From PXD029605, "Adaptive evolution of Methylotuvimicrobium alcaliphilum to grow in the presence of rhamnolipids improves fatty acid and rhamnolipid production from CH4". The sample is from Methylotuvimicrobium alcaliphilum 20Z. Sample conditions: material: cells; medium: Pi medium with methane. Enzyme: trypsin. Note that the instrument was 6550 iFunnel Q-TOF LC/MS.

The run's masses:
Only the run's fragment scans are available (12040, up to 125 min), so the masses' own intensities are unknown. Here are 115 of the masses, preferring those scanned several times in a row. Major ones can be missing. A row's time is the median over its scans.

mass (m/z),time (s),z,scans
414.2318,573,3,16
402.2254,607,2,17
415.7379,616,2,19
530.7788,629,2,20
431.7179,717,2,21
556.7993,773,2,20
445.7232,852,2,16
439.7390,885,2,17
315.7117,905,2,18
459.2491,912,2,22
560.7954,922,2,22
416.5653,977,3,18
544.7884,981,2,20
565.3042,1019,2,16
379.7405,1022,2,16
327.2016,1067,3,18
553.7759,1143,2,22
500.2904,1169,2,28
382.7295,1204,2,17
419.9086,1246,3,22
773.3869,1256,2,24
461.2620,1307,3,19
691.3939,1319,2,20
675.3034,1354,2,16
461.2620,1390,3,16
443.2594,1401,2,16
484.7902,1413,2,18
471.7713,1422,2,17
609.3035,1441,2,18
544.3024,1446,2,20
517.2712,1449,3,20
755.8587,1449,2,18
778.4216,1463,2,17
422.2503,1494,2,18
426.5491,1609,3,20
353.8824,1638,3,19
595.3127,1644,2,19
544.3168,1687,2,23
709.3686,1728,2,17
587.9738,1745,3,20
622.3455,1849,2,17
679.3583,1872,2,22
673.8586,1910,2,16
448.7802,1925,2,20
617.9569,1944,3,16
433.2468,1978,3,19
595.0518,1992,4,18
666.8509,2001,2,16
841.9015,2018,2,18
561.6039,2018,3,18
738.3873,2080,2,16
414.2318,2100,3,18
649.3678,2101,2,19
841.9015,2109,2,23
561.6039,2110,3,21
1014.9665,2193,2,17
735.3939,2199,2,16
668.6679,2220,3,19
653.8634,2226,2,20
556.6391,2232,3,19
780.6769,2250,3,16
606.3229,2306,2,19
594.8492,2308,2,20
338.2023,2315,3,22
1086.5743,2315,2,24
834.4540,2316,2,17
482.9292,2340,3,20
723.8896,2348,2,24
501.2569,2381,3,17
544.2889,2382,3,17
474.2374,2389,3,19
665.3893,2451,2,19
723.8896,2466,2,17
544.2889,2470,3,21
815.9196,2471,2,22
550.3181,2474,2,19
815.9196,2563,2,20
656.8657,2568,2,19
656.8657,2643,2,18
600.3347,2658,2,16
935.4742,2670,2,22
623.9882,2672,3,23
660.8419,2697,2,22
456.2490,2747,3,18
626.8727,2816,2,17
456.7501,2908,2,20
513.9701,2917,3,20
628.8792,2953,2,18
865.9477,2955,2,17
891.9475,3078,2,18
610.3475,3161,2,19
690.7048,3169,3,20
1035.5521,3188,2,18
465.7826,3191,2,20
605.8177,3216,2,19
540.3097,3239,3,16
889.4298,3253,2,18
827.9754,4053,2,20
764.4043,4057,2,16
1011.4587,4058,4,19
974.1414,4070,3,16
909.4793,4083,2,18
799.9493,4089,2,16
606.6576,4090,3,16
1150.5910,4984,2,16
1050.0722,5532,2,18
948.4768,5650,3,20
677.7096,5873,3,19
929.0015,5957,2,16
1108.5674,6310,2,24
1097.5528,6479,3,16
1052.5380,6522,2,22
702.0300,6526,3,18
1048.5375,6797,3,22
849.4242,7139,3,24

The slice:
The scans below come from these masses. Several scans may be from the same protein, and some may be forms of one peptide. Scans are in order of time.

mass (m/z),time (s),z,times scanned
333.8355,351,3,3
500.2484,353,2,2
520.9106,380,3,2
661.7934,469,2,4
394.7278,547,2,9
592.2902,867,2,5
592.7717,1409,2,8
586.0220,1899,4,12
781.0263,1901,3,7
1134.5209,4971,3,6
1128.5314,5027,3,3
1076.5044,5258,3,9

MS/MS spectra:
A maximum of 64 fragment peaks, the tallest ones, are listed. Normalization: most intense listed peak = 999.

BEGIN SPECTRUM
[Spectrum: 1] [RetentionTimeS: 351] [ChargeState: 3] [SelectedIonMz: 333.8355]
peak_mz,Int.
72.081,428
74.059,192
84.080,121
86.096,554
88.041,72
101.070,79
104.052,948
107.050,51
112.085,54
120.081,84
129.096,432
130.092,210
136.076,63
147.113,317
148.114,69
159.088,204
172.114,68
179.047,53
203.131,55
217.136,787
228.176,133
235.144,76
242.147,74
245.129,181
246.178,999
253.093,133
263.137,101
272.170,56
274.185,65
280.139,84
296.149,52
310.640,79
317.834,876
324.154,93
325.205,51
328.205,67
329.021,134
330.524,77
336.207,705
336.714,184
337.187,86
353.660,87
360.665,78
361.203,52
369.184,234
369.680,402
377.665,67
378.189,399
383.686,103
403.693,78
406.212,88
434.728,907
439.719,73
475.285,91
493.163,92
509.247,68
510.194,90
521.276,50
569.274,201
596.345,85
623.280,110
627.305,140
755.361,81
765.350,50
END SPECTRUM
Candidate peptides:
  MIQEHDVK	0.98
From: Glutamine synthetase (glnA, G4T2S0)
Marked peaks:
y1: 147.113
y1++: 74.059
y2: 246.178
y3: 361.203
y5: 627.305
y6: 755.361
y6++: 378.189
y7++: 434.728
b2: 245.129
b6++: 377.665
y6-H2O++: 369.184
y6-NH3++: 369.680
a2: 217.136
internal IQ: 242.147
internal HD: 253.093
internal QEHD: 510.194
immonium V: 72.081
immonium K-NH3: 84.080
immonium L/I: 86.096
immonium Q: 101.070
immonium M: 104.052

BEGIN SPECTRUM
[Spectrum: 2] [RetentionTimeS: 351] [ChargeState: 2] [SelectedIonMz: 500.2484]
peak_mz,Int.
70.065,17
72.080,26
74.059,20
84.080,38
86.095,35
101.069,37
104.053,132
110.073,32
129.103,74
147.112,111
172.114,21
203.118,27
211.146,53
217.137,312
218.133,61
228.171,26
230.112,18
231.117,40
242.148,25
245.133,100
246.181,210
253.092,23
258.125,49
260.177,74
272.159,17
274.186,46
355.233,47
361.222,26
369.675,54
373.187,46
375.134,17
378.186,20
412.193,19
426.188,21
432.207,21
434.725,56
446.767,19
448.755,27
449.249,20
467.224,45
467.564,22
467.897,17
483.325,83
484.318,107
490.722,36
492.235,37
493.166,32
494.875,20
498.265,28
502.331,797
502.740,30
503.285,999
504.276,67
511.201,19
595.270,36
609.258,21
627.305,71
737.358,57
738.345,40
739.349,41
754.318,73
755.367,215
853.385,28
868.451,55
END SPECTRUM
Same neutral mass as scan 1, in a different charge state and at about the same time. Shared peaks include that scan's b2, y1, y2, y5, y6, y6++ and y7++.
Candidate peptides:
  MIQEHDVK	0.99
From: Glutamine synthetase (glnA, G4T2S0)
Marked peaks:
y1: 147.112
y2: 246.181
y4: 498.265
y5: 627.305
y6: 755.367
y6++: 378.186
y7: 868.451
y7++: 434.725
b2: 245.133
b3: 373.187
b6: 754.318
b7: 853.385
y1-H2O: 129.103
y2-H2O: 228.171
y6-H2O: 737.358
y6-NH3: 738.345
y6-NH3++: 369.675
a2: 217.137
immonium V: 72.080
immonium K-NH3: 84.080
immonium L/I: 86.095
immonium M: 104.053
immonium H: 110.073

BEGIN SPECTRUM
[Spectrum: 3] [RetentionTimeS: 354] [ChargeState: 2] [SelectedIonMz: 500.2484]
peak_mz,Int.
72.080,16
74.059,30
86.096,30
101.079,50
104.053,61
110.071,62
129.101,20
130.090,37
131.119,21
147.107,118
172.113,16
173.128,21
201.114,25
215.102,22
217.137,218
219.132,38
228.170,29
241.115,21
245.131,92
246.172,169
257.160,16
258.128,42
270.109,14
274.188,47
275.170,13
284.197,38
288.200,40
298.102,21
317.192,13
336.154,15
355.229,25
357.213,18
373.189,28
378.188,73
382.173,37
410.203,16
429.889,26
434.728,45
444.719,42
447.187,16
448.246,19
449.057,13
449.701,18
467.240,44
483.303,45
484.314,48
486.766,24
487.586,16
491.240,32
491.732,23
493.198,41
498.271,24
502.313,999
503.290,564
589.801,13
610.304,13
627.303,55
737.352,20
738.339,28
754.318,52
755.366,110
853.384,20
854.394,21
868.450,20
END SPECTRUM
The same precursor as scan 2 and at about the same time. The peaks in common include that scan's b6, b7, y4, y5, y6, y6++, y7 and y7++.
Candidate peptides:
  MIQEHDVK	0.99
From: Glutamine synthetase (glnA, G4T2S0)
Marked peaks:
y4: 498.271
y5: 627.303
y6: 755.366
y6++: 378.188
y7: 868.450
y7++: 434.728
b2: 245.131
b3: 373.189
b6: 754.318
b7: 853.384
y1-H2O: 129.101
y2-H2O: 228.170
y6-H2O: 737.352
y6-NH3: 738.339
a2: 217.137
p-H2O++: 491.240
p-NH3++: 491.732
immonium V: 72.080
immonium L/I: 86.096
immonium M: 104.053
immonium H: 110.071
b7 13C: 854.394

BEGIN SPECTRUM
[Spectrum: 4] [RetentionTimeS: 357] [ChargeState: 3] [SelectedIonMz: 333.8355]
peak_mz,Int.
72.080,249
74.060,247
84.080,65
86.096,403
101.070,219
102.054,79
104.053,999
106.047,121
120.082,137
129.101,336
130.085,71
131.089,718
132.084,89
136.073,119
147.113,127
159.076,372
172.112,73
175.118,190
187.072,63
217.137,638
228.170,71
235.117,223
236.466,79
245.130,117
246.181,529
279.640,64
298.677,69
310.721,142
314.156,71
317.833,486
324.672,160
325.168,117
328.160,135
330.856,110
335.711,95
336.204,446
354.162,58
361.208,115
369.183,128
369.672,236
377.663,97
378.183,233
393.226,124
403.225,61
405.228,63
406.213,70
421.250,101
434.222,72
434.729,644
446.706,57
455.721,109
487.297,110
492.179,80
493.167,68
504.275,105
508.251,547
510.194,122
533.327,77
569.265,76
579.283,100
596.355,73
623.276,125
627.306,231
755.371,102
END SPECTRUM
The same precursor as scan 1 and at about the same time. The peaks in common include scan 1's y1, y1++, y2, y3, y5, y6, y6++ and y7++.
Candidate peptides:
  MIQEHDVK	0.99
From: Glutamine synthetase (glnA, G4T2S0)
Marked peaks:
y1: 147.113
y1++: 74.060
y2: 246.181
y3: 361.208
y5: 627.306
y5++: 314.156
y6: 755.371
y6++: 378.183
y7++: 434.729
b2: 245.130
b6++: 377.663
y1-H2O: 129.101
y1-NH3: 130.085
y2-H2O: 228.170
y6-H2O++: 369.183
y6-NH3++: 369.672
a2: 217.137
p-NH3+++: 328.160
internal IQEH: 508.251
internal QEHD: 510.194
immonium V: 72.080
immonium K-NH3: 84.080
immonium L/I: 86.096
immonium Q: 101.070
immonium E: 102.054
immonium M: 104.053

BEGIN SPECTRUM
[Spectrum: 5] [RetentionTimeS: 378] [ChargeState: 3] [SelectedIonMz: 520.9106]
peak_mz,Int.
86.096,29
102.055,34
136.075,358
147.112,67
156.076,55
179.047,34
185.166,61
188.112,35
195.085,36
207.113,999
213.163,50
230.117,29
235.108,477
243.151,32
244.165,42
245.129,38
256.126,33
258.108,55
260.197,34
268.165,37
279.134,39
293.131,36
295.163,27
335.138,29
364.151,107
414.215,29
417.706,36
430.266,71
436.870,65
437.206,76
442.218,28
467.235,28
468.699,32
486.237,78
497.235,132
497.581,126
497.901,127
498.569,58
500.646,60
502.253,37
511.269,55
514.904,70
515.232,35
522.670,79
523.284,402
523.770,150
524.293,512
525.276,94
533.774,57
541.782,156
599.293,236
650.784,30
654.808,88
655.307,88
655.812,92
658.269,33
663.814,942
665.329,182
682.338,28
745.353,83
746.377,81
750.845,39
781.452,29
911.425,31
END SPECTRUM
Candidate peptides:
  AYEDGNMGHRPSVK	0.99
From: Glutamine synthetase (glnA, G4T2S0)
Marked peaks:
y1: 147.112
y4: 430.266
y10++: 541.782
y11++: 599.293
y12++: 663.814
y13++: 745.353
y13+++: 497.235
b2: 235.108
b3: 364.151
b12++: 658.269
y12-H2O++: 654.808
y12-NH3++: 655.307
a2: 207.113
p-H2O+++: 514.904
p-NH3+++: 515.232
immonium E: 102.055
immonium Y: 136.075
y12-NH3++ 13C: 655.812

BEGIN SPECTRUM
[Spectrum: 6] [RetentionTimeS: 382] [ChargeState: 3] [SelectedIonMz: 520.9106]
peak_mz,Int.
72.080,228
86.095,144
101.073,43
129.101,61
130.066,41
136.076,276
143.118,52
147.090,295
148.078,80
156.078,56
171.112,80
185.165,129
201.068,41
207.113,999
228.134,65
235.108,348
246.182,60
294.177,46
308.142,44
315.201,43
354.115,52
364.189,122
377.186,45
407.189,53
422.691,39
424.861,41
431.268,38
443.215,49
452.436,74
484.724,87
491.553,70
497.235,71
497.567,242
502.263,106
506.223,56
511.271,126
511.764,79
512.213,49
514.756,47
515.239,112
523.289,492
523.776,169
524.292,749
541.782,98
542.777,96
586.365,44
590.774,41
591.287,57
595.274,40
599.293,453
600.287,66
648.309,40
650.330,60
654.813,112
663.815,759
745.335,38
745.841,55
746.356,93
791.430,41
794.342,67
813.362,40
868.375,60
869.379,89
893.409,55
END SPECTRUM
Same precursor as scan 5 and at about the same time. The peaks in common include scan 5's b2, y10++, y11++, y12++ and y13+++.
Candidate peptides:
  AYEDGNMGHRPSVK	0.90
From: Glutamine synthetase (glnA, G4T2S0)
Marked peaks:
y2: 246.182
y5: 586.365
y10++: 541.782
y11++: 599.293
y12++: 663.815
y13++: 745.335
y13+++: 497.235
b2: 235.108
y1-H2O: 129.101
y3-H2O: 315.201
y11-NH3++: 590.774
y12-H2O++: 654.813
a2: 207.113
p-NH3+++: 515.239
immonium V: 72.080
immonium Y: 136.076
y13++ 13C: 745.841

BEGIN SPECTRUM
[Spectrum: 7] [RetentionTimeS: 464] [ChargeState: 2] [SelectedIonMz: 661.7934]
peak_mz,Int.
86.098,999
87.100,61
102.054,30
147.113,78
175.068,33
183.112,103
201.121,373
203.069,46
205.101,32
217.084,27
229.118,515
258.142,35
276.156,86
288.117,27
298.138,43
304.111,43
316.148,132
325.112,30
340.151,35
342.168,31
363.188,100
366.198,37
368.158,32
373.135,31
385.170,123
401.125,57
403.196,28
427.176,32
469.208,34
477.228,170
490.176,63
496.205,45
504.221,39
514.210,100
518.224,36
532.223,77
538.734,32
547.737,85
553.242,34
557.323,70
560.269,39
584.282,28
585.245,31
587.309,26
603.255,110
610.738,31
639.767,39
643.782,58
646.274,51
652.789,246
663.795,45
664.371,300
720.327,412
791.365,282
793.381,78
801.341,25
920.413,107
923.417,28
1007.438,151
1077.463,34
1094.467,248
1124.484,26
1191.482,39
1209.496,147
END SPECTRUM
Candidate peptides:
  IDSSEAGWNSEK	0.99
From: Glutamine synthetase (glnA, G4T2S0)
Marked peaks:
y1: 147.113
y2: 276.156
y3: 363.188
y4: 477.228
y6: 720.327
y7: 791.365
y8: 920.413
y9: 1007.438
y9++: 504.221
y10: 1094.467
y10++: 547.737
y11: 1209.496
b2: 229.118
b3: 316.148
b5: 532.223
b6: 603.255
y2-H2O: 258.142
y5-NH3: 646.274
y10-H2O++: 538.734
y11-H2O: 1191.482
b3-H2O: 298.138
b4-H2O: 385.170
b5-H2O: 514.210
b6-H2O: 585.245
a2: 201.121
p-H2O++: 652.789
internal SS: 175.068
internal SEA: 288.117
internal SSE: 304.111
immonium L/I: 86.098
immonium E: 102.054
immonium L/I 13C: 87.100

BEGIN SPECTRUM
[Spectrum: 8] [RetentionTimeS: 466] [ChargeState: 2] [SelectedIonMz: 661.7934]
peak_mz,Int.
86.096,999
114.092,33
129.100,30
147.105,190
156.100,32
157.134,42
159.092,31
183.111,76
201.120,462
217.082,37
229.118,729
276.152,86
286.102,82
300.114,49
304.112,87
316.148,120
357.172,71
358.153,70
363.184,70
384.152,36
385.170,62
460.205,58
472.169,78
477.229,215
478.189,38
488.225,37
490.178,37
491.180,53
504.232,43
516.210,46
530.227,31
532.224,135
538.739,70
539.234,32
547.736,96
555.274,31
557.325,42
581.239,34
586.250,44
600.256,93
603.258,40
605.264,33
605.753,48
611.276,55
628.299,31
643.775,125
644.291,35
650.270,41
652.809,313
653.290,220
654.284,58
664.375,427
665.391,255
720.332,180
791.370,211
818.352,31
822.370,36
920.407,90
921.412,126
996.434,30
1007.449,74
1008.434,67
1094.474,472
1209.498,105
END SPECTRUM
The same precursor as scan 7 and at about the same time. The peaks in common include that scan's y6, y7, y8, y9, y9++, y10, y10++ and y11.
Candidate peptides:
  IDSSEAGWNSEK	0.99
From: Glutamine synthetase (glnA, G4T2S0)
Marked peaks:
y2: 276.152
y3: 363.184
y4: 477.229
y6: 720.332
y7: 791.370
y8: 920.407
y9: 1007.449
y9++: 504.232
y10: 1094.474
y10++: 547.736
y11: 1209.498
y11++: 605.264
b2: 229.118
b3: 316.148
b5: 532.224
b6: 603.258
y4-NH3: 460.205
y10-H2O++: 538.739
y10-NH3++: 539.234
b4-H2O: 385.170
a2: 201.120
p-NH3++: 653.290
internal SE: 217.082
internal SSE-H2O: 286.102
internal SSE: 304.112
immonium L/I: 86.096
immonium W: 159.092

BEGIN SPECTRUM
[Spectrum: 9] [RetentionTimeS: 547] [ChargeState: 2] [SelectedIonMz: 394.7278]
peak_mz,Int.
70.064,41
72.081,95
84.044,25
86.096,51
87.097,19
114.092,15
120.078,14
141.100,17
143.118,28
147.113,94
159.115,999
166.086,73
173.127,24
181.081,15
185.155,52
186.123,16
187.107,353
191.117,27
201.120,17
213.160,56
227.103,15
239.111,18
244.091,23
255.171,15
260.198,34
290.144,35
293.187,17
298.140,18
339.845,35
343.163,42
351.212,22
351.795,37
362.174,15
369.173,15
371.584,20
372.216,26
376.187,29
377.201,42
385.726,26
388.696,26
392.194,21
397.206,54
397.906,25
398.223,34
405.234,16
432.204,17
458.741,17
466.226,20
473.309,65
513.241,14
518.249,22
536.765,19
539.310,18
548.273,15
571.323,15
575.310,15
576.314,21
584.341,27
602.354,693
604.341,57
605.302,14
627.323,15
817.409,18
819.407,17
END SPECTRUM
Candidate peptides:
  SVENVLK	0.95
From: Glutamine synthetase (glnA, G4T2S0)
Marked peaks:
y1: 147.113
y2: 260.198
y4: 473.309
y5: 602.354
y6++: 351.212
b2: 187.107
y5-H2O: 584.341
b3-H2O: 298.140
a2: 159.115
p-H2O++: 385.726
internal VL: 213.160
internal EN: 244.091
internal VEN: 343.163
immonium V: 72.081
immonium E-H2O: 84.044
immonium L/I: 86.096

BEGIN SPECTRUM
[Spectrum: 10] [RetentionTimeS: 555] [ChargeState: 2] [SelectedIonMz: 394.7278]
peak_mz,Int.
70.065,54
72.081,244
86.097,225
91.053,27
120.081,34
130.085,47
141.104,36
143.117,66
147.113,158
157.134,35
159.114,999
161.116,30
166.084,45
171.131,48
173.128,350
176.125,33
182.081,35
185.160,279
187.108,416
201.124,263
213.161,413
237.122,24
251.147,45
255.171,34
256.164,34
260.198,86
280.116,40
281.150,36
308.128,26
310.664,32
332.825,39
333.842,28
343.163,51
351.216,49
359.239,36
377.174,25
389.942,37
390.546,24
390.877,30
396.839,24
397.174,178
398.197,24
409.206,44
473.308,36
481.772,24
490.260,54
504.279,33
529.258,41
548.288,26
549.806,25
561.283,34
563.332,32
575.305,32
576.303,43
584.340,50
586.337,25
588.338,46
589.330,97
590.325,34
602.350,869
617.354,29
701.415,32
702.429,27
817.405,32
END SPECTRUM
Same precursor as scan 9 and at about the same time. The peaks in common include scan 9's b2, y1, y2, y4, y5 and y6++.
Candidate peptides:
  SVENVLK	0.98
From: Glutamine synthetase (glnA, G4T2S0)
Marked peaks:
y1: 147.113
y2: 260.198
y4: 473.308
y5: 602.350
y6: 701.415
y6++: 351.216
b2: 187.108
b5: 529.258
y1-NH3: 130.085
y5-H2O: 584.340
a2: 159.114
internal VL: 213.161
internal VEN: 343.163
immonium V: 72.081
immonium L/I: 86.097

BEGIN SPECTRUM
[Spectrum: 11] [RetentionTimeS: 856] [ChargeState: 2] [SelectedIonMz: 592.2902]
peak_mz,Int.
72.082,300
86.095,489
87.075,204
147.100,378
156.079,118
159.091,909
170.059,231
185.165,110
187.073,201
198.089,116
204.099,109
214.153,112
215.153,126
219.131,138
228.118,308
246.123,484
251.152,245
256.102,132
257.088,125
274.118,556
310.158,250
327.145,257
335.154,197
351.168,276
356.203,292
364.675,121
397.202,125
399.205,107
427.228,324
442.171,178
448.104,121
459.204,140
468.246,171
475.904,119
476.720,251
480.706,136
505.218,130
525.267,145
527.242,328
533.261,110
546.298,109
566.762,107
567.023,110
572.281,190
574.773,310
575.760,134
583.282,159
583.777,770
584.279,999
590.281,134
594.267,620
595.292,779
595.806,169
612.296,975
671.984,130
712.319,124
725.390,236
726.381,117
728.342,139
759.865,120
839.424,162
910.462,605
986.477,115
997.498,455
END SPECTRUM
Candidate peptides:
  WSANISGASYK	0.99
From: Glutamine synthetase (glnA, G4T2S0)
Marked peaks:
y3: 397.202
y4: 468.246
y5: 525.267
y6: 612.296
y7: 725.390
y8: 839.424
y9: 910.462
y10: 997.498
b2: 274.118
b4: 459.204
b5: 572.281
b3-H2O: 327.145
b4-NH3: 442.171
a2: 246.123
p-H2O++: 583.282
p-NH3++: 583.777
immonium L/I: 86.095
immonium W: 159.091
p-NH3++ 13C: 584.279

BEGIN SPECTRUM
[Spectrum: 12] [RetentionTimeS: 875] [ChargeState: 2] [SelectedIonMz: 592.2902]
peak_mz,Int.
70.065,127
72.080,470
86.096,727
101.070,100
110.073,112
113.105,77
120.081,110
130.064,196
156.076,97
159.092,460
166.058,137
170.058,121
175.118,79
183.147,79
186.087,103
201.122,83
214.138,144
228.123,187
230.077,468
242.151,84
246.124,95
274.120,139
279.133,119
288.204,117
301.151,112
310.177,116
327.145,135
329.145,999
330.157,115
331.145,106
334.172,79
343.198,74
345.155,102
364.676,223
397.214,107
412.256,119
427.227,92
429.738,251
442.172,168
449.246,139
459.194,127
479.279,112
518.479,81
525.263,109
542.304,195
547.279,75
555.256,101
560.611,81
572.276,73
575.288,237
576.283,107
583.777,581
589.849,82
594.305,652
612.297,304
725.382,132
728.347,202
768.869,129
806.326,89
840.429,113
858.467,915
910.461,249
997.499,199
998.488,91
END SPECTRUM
The same precursor as scan 11 and at about the same time. The peaks in common include scan 11's b2, b4, b5, y5, y6, y7, y9 and y10.
Candidate peptides:
  WSANISGASYK	0.99
From: Glutamine synthetase (glnA, G4T2S0)
Marked peaks:
y2: 310.177
y3: 397.214
y5: 525.263
y6: 612.297
y7: 725.382
y9: 910.461
y10: 997.499
b2: 274.120
b3: 345.155
b4: 459.194
b5: 572.276
b3-H2O: 327.145
b4-NH3: 442.172
b5-NH3: 555.256
a2: 246.124
p-NH3++: 583.777
immonium L/I: 86.096
immonium W: 159.092

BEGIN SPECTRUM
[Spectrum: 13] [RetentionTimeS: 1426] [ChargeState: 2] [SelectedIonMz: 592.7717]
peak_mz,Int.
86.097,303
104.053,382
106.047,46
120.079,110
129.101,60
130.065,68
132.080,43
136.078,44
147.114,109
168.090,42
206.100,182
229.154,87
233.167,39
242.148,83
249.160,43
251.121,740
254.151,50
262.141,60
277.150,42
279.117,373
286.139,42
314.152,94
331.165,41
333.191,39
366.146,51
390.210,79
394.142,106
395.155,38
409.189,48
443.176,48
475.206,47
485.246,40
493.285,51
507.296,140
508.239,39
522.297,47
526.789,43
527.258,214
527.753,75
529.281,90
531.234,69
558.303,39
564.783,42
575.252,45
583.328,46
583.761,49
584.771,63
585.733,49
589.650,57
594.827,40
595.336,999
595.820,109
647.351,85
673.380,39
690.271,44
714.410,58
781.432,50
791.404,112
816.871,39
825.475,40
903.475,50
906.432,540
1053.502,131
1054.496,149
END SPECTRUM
Candidate peptides:
  MFDGSSVAGWK	0.99
From: Glutamine synthetase (glnA, G4T2S0)
Marked peaks:
y1: 147.114
y2: 333.191
y3: 390.210
y6: 647.351
y8: 791.404
y9: 906.432
y10: 1053.502
y10++: 527.258
b2: 279.117
b3: 394.142
y1-H2O: 129.101
a2: 251.121
a3: 366.146
p-H2O++: 583.761
immonium M: 104.053
immonium F: 120.079

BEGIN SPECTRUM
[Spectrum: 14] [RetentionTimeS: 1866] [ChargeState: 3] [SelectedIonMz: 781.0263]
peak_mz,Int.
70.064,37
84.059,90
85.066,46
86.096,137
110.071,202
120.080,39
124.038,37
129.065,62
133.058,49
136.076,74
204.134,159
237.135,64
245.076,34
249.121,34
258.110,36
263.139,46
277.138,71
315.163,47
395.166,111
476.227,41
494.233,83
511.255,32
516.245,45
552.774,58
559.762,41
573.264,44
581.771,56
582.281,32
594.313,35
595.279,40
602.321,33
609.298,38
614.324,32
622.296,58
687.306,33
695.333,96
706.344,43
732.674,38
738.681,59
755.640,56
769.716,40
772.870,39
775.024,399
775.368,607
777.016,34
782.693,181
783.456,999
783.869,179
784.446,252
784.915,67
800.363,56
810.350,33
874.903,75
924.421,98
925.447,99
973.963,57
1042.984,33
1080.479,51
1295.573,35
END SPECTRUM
Candidate peptides:
  EQHVTFPAHDVNEDLFEEGK	0.99
From: Glutamine synthetase (glnA, G4T2S0)
Marked peaks:
y2: 204.134
y9: 1080.479
y14++: 800.363
y16++: 924.421
y17++: 973.963
b2: 258.110
b3: 395.166
b4: 494.233
b5: 595.279
b10++: 581.771
b14++: 810.350
y3-H2O: 315.163
b4-H2O: 476.227
b11-H2O++: 622.296
p-H2O+++: 775.024
internal HV: 237.135
internal ED: 245.076
internal TF: 249.121
immonium P: 70.064
immonium L/I: 86.096
immonium H: 110.071
immonium F: 120.080

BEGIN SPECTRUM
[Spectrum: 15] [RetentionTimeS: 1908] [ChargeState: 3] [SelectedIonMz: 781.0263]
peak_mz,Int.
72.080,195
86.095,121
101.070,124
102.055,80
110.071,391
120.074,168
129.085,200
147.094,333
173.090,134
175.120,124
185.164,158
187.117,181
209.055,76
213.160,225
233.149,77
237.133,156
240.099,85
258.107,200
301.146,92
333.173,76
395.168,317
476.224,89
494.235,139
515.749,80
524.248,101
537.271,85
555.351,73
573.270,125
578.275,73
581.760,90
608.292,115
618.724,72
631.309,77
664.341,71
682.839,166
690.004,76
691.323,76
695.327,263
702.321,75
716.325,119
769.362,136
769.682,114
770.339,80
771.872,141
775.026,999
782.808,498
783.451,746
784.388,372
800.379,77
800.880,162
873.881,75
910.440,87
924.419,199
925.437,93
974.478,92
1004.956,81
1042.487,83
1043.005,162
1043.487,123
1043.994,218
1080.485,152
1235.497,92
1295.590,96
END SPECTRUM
Same precursor as scan 14. Recurring here: scan 14's b2, b3, b4, b10++, y9, y14++ and y16++.
Candidate peptides:
  EQHVTFPAHDVNEDLFEEGK	0.90
From: Glutamine synthetase (glnA, G4T2S0)
Marked peaks:
y3: 333.173
y9: 1080.485
y12++: 716.325
y14++: 800.379
y16++: 924.419
y18++: 1042.487
y18+++: 695.327
b2: 258.107
b3: 395.168
b4: 494.235
b8: 910.440
b9++: 524.248
b10++: 581.760
b11++: 631.309
b17++: 1004.956
b2-H2O: 240.099
b4-H2O: 476.224
b9-NH3++: 515.749
a1: 102.055
p-H2O+++: 775.026
immonium V: 72.080
immonium L/I: 86.095
immonium Q: 101.070
immonium H: 110.071

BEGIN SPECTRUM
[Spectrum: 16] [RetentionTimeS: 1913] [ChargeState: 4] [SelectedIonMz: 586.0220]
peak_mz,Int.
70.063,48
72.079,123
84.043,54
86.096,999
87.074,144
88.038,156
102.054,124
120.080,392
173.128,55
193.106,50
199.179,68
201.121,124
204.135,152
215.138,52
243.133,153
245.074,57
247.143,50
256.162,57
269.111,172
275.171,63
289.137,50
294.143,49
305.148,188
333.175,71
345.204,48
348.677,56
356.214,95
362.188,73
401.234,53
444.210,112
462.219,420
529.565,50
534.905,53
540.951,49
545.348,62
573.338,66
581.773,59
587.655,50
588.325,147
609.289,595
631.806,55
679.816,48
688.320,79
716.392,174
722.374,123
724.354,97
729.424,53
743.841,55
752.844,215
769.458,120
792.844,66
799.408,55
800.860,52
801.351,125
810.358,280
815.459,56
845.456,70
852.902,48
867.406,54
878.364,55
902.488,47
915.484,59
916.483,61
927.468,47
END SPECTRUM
The same neutral mass as scan 14, at another charge. Recurring here: that scan's b10++, b14++ and y2.
Candidate peptides:
  EQHVTFPAHDVNEDLFEEGK	0.90
From: Glutamine synthetase (glnA, G4T2S0)
Marked peaks:
y2: 204.135
y3: 333.175
y4: 462.219
y5: 609.289
y5++: 305.148
y6: 722.374
b10++: 581.773
b12++: 688.320
b13++: 752.844
b14++: 810.358
y4-H2O: 444.210
b5-H2O++: 289.137
b6-H2O: 724.354
b12-NH3++: 679.816
b13-H2O++: 743.841
b14-H2O++: 801.351
a1: 102.054
immonium P: 70.063
immonium V: 72.079
immonium E-H2O: 84.043
immonium L/I: 86.096
immonium D: 88.038
immonium F: 120.080

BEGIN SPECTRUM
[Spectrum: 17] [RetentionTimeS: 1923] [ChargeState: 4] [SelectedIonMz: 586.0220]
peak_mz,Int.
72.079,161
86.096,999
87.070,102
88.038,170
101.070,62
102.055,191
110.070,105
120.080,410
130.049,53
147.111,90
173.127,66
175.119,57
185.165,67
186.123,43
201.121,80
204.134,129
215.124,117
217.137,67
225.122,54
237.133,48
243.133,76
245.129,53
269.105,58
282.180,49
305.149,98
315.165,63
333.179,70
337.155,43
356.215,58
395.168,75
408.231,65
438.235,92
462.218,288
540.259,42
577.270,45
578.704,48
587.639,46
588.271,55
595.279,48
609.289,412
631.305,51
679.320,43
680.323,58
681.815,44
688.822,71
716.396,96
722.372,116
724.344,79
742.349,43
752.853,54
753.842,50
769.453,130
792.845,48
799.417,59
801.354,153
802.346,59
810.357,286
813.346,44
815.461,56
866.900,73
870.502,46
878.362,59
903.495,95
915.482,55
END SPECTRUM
The same precursor as scan 16 and at about the same time. Shared peaks include that scan's b13++, b14++, y2, y3, y4, y5, y5++ and y6.
Candidate peptides:
  EQHVTFPAHDVNEDLFEEGK	0.99
From: Glutamine synthetase (glnA, G4T2S0)
Marked peaks:
y1: 147.111
y2: 204.134
y3: 333.179
y4: 462.218
y5: 609.289
y5++: 305.149
y6: 722.372
b3: 395.168
b5: 595.279
b6: 742.349
b11++: 631.305
b13++: 752.853
b14++: 810.357
b15++: 866.900
y2-H2O: 186.123
y3-H2O: 315.165
b5-H2O: 577.270
b6-H2O: 724.344
b12-H2O++: 679.320
b14-H2O++: 801.354
a1: 102.055
internal HV: 237.133
internal FP: 245.129
immonium V: 72.079
immonium L/I: 86.096
immonium D: 88.038
immonium Q: 101.070
immonium H: 110.070
immonium F: 120.080

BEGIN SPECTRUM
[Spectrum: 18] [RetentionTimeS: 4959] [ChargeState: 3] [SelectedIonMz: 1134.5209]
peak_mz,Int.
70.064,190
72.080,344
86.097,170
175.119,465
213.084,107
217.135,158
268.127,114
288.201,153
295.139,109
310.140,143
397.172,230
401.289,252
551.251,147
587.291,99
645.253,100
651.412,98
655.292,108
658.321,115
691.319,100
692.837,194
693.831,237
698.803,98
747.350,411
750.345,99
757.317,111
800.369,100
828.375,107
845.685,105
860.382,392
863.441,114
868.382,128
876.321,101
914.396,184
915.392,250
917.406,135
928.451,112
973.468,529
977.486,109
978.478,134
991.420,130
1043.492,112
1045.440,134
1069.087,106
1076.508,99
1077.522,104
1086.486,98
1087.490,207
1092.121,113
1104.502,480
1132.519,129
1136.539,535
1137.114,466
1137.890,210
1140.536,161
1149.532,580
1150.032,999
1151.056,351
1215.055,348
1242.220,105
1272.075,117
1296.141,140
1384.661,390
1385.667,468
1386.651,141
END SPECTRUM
Candidate peptides:
  GINESDMILMPDPSTAVMDPFYDDNTMILR	0.90
From: Glutamine synthetase (glnA, G4T2S0)
Marked peaks:
y1: 175.119
y2: 288.201
y3: 401.289
y8: 977.486
y9: 1140.536
y11: 1384.661
y11++: 692.837
y12++: 750.345
y18++: 1043.492
y20++: 1149.532
y21++: 1215.055
b8: 860.382
b9: 973.468
b10: 1104.502
b3-NH3: 268.127
b4-NH3: 397.172
b10-H2O: 1086.486
b10-NH3: 1087.490
a10: 1076.508
internal PDP: 310.140
internal PSTAVM: 587.291
immonium P: 70.064
immonium V: 72.080
immonium L/I: 86.097
y20++ 13C: 1150.032
y11 13C: 1385.667

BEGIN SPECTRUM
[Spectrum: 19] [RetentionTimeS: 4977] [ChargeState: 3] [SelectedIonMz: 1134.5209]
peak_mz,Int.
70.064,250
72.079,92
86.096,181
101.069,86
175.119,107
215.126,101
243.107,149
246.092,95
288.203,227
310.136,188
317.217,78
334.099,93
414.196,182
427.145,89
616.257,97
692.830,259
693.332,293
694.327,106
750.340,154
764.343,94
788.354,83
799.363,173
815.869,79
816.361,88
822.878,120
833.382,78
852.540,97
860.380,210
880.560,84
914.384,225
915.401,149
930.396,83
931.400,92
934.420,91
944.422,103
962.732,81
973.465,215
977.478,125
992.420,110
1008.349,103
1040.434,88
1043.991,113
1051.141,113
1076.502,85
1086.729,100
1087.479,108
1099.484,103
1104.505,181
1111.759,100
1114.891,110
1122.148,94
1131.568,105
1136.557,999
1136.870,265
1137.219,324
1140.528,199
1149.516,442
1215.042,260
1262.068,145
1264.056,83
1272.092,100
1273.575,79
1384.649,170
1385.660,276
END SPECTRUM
Same precursor as scan 18 and at about the same time. Recurring here: scan 18's y2, y8, y9, y11, y11++, y12++, y20++ and y21++.
Candidate peptides:
  GINESDMILMPDPSTAVMDPFYDDNTMILR	0.90
From: Glutamine synthetase (glnA, G4T2S0)
Marked peaks:
y1: 175.119
y2: 288.203
y8: 977.478
y9: 1140.528
y11: 1384.649
y11++: 692.830
y12++: 750.340
y13++: 815.869
y20++: 1149.516
y21++: 1215.042
b4: 414.196
b6: 616.257
b8: 860.380
b9: 973.465
b10: 1104.505
b10-NH3: 1087.479
immonium P: 70.064
immonium V: 72.079
immonium L/I: 86.096
y11++ 13C: 693.332
y11 13C: 1385.660

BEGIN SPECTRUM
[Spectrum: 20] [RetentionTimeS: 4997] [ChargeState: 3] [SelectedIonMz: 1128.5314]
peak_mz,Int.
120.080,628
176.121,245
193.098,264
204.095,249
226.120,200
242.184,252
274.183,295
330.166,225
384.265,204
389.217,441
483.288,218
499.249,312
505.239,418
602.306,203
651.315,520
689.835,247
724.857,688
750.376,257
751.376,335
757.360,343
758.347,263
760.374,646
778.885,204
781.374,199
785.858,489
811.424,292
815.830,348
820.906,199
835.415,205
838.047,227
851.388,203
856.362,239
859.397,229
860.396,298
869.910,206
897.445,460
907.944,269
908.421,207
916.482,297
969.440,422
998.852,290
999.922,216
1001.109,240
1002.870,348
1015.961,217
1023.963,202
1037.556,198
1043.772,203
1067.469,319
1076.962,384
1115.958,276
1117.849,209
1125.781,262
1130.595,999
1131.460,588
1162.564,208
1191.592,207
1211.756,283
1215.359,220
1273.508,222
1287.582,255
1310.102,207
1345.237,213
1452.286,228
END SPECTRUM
Candidate peptides:
  RAEAYLESTGIADAAFFGPENEFFVFDDVR	0.90
From: Glutamine synthetase (glnA, G4T2S0)
Marked peaks:
y2: 274.183
y3: 389.217
y5: 651.315
y6: 750.376
y7: 897.445
y10: 1287.582
y12++: 757.360
y13++: 785.858
y14++: 859.397
b11: 1191.592
b14++: 724.857
b15++: 760.374
b15-H2O++: 751.376
internal LES: 330.166
immonium F: 120.080

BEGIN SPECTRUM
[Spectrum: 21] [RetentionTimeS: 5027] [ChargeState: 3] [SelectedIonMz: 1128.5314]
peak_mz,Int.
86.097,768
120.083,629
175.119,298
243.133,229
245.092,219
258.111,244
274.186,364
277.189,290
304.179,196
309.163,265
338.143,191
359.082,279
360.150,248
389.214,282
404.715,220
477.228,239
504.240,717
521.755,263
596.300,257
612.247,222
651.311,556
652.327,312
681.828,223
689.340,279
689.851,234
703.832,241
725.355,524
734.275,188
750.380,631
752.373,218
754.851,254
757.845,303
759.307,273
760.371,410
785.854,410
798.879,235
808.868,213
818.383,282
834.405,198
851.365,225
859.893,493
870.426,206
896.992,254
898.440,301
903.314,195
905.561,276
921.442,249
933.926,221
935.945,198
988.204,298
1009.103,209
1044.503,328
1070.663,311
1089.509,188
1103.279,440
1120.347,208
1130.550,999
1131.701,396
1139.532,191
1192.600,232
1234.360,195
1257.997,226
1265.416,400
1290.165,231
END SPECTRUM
The same precursor as scan 20 and at about the same time. The peaks in common include that scan's b15++, y2, y3, y5, y6 and y13++.
Candidate peptides:
  RAEAYLESTGIADAAFFGPENEFFVFDDVR	0.90
From: Glutamine synthetase (glnA, G4T2S0)
Marked peaks:
y1: 175.119
y2: 274.186
y3: 389.214
y4: 504.240
y5: 651.311
y6: 750.380
y8: 1044.503
y13++: 785.854
b11++: 596.300
b13++: 689.340
b15++: 760.371
b18++: 935.945
b17-H2O++: 898.440
immonium L/I: 86.097
immonium F: 120.083

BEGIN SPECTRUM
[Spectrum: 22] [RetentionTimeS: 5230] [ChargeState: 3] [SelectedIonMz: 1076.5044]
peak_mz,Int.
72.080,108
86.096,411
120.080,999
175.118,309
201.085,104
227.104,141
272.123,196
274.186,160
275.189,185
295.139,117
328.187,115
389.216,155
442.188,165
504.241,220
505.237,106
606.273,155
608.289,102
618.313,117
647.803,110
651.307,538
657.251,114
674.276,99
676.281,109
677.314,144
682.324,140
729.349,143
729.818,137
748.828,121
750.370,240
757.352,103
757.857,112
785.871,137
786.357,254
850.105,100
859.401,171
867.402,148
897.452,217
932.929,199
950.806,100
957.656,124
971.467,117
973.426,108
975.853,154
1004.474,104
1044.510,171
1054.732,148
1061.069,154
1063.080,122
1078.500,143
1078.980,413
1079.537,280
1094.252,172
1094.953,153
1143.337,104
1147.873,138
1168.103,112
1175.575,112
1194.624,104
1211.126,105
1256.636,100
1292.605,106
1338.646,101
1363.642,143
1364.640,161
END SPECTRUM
Against scan 20, this peptide measures about 156.08 Da lighter. Shared peaks include scan 20's y2, y3, y5, y6, y7, y12++, y13++ and y14++.
Candidate peptides:
  AEAYLESTGIADAAFFGPENEFFVFDDVR	0.90
From: Glutamine synthetase (glnA, G4T2S0)
Marked peaks:
y1: 175.118
y2: 274.186
y3: 389.216
y4: 504.241
y5: 651.307
y6: 750.370
y7: 897.452
y8: 1044.510
y12++: 757.352
y13++: 785.871
y14++: 859.401
y15++: 932.929
b2: 201.085
b3: 272.123
b6: 677.314
b13: 1292.605
b14: 1363.642
y12-NH3++: 748.828
internal PE: 227.104
immonium V: 72.080
immonium L/I: 86.096
immonium F: 120.080
y12++ 13C: 757.857
b14 13C: 1364.640

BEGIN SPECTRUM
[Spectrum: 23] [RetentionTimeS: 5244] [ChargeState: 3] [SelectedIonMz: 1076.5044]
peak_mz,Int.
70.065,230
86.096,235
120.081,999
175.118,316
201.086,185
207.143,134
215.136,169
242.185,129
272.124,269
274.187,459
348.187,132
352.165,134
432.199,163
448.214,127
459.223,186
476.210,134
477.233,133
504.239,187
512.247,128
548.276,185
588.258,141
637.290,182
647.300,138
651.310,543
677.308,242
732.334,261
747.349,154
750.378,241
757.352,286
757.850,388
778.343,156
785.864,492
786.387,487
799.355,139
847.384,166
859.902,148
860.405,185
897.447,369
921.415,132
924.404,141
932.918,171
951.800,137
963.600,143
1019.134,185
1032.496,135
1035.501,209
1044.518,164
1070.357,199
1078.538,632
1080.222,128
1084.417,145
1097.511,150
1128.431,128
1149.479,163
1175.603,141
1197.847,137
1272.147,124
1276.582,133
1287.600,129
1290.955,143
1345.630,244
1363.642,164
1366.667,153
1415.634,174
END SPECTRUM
Same precursor as scan 22 and at about the same time. The peaks in common include that scan's y4, y5, y6, y7, y8, y12++, y13++ and y15++.
Candidate peptides:
  AEAYLESTGIADAAFFGPENEFFVFDDVR	0.90
From: Glutamine synthetase (glnA, G4T2S0)
Marked peaks:
y1: 175.118
y2: 274.187
y4: 504.239
y5: 651.310
y6: 750.378
y7: 897.447
y8: 1044.518
y10: 1287.600
y12++: 757.352
y13++: 785.864
y15++: 932.918
b2: 201.086
b3: 272.124
b5: 548.276
b6: 677.308
b10: 1035.501
b14: 1363.642
y15-NH3++: 924.404
b8-H2O: 847.384
b14-H2O: 1345.630
internal FFG: 352.165
internal EAYL: 477.233
immonium P: 70.065
immonium L/I: 86.096
immonium F: 120.081
y12++ 13C: 757.850

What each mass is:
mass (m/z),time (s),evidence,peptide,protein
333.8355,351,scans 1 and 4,MIQEHDVK,glnA
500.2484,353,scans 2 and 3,MIQEHDVK,glnA
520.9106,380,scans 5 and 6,AYEDGNMGHRPSVK,glnA
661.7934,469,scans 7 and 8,IDSSEAGWNSEK,glnA
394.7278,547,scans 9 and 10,SVENVLK,glnA
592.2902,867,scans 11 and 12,WSANISGASYK,glnA
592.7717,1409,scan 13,MFDGSSVAGWK,glnA
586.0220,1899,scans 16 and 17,EQHVTFPAHDVNEDLFEEGK,glnA
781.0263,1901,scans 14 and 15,EQHVTFPAHDVNEDLFEEGK,glnA
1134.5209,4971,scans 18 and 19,GINESDMILMPDPSTAVMDPFYDDNTMILR,glnA
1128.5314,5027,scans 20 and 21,RAEAYLESTGIADAAFFGPENEFFVFDDVR,glnA
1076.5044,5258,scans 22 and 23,AEAYLESTGIADAAFFGPENEFFVFDDVR,glnA

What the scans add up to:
- Scans 1, 2, 3, 4, 5, 6, 7, 8, 9, 10, 11, 12, 13, 14, 15, 16, 17, 18, 19, 20, 21, 22 and 23: 10 peptides of Glutamine synthetase (glnA, G4T2S0). These scans cover residues 2-16, 29-89 and 111-177 of its 469 residues.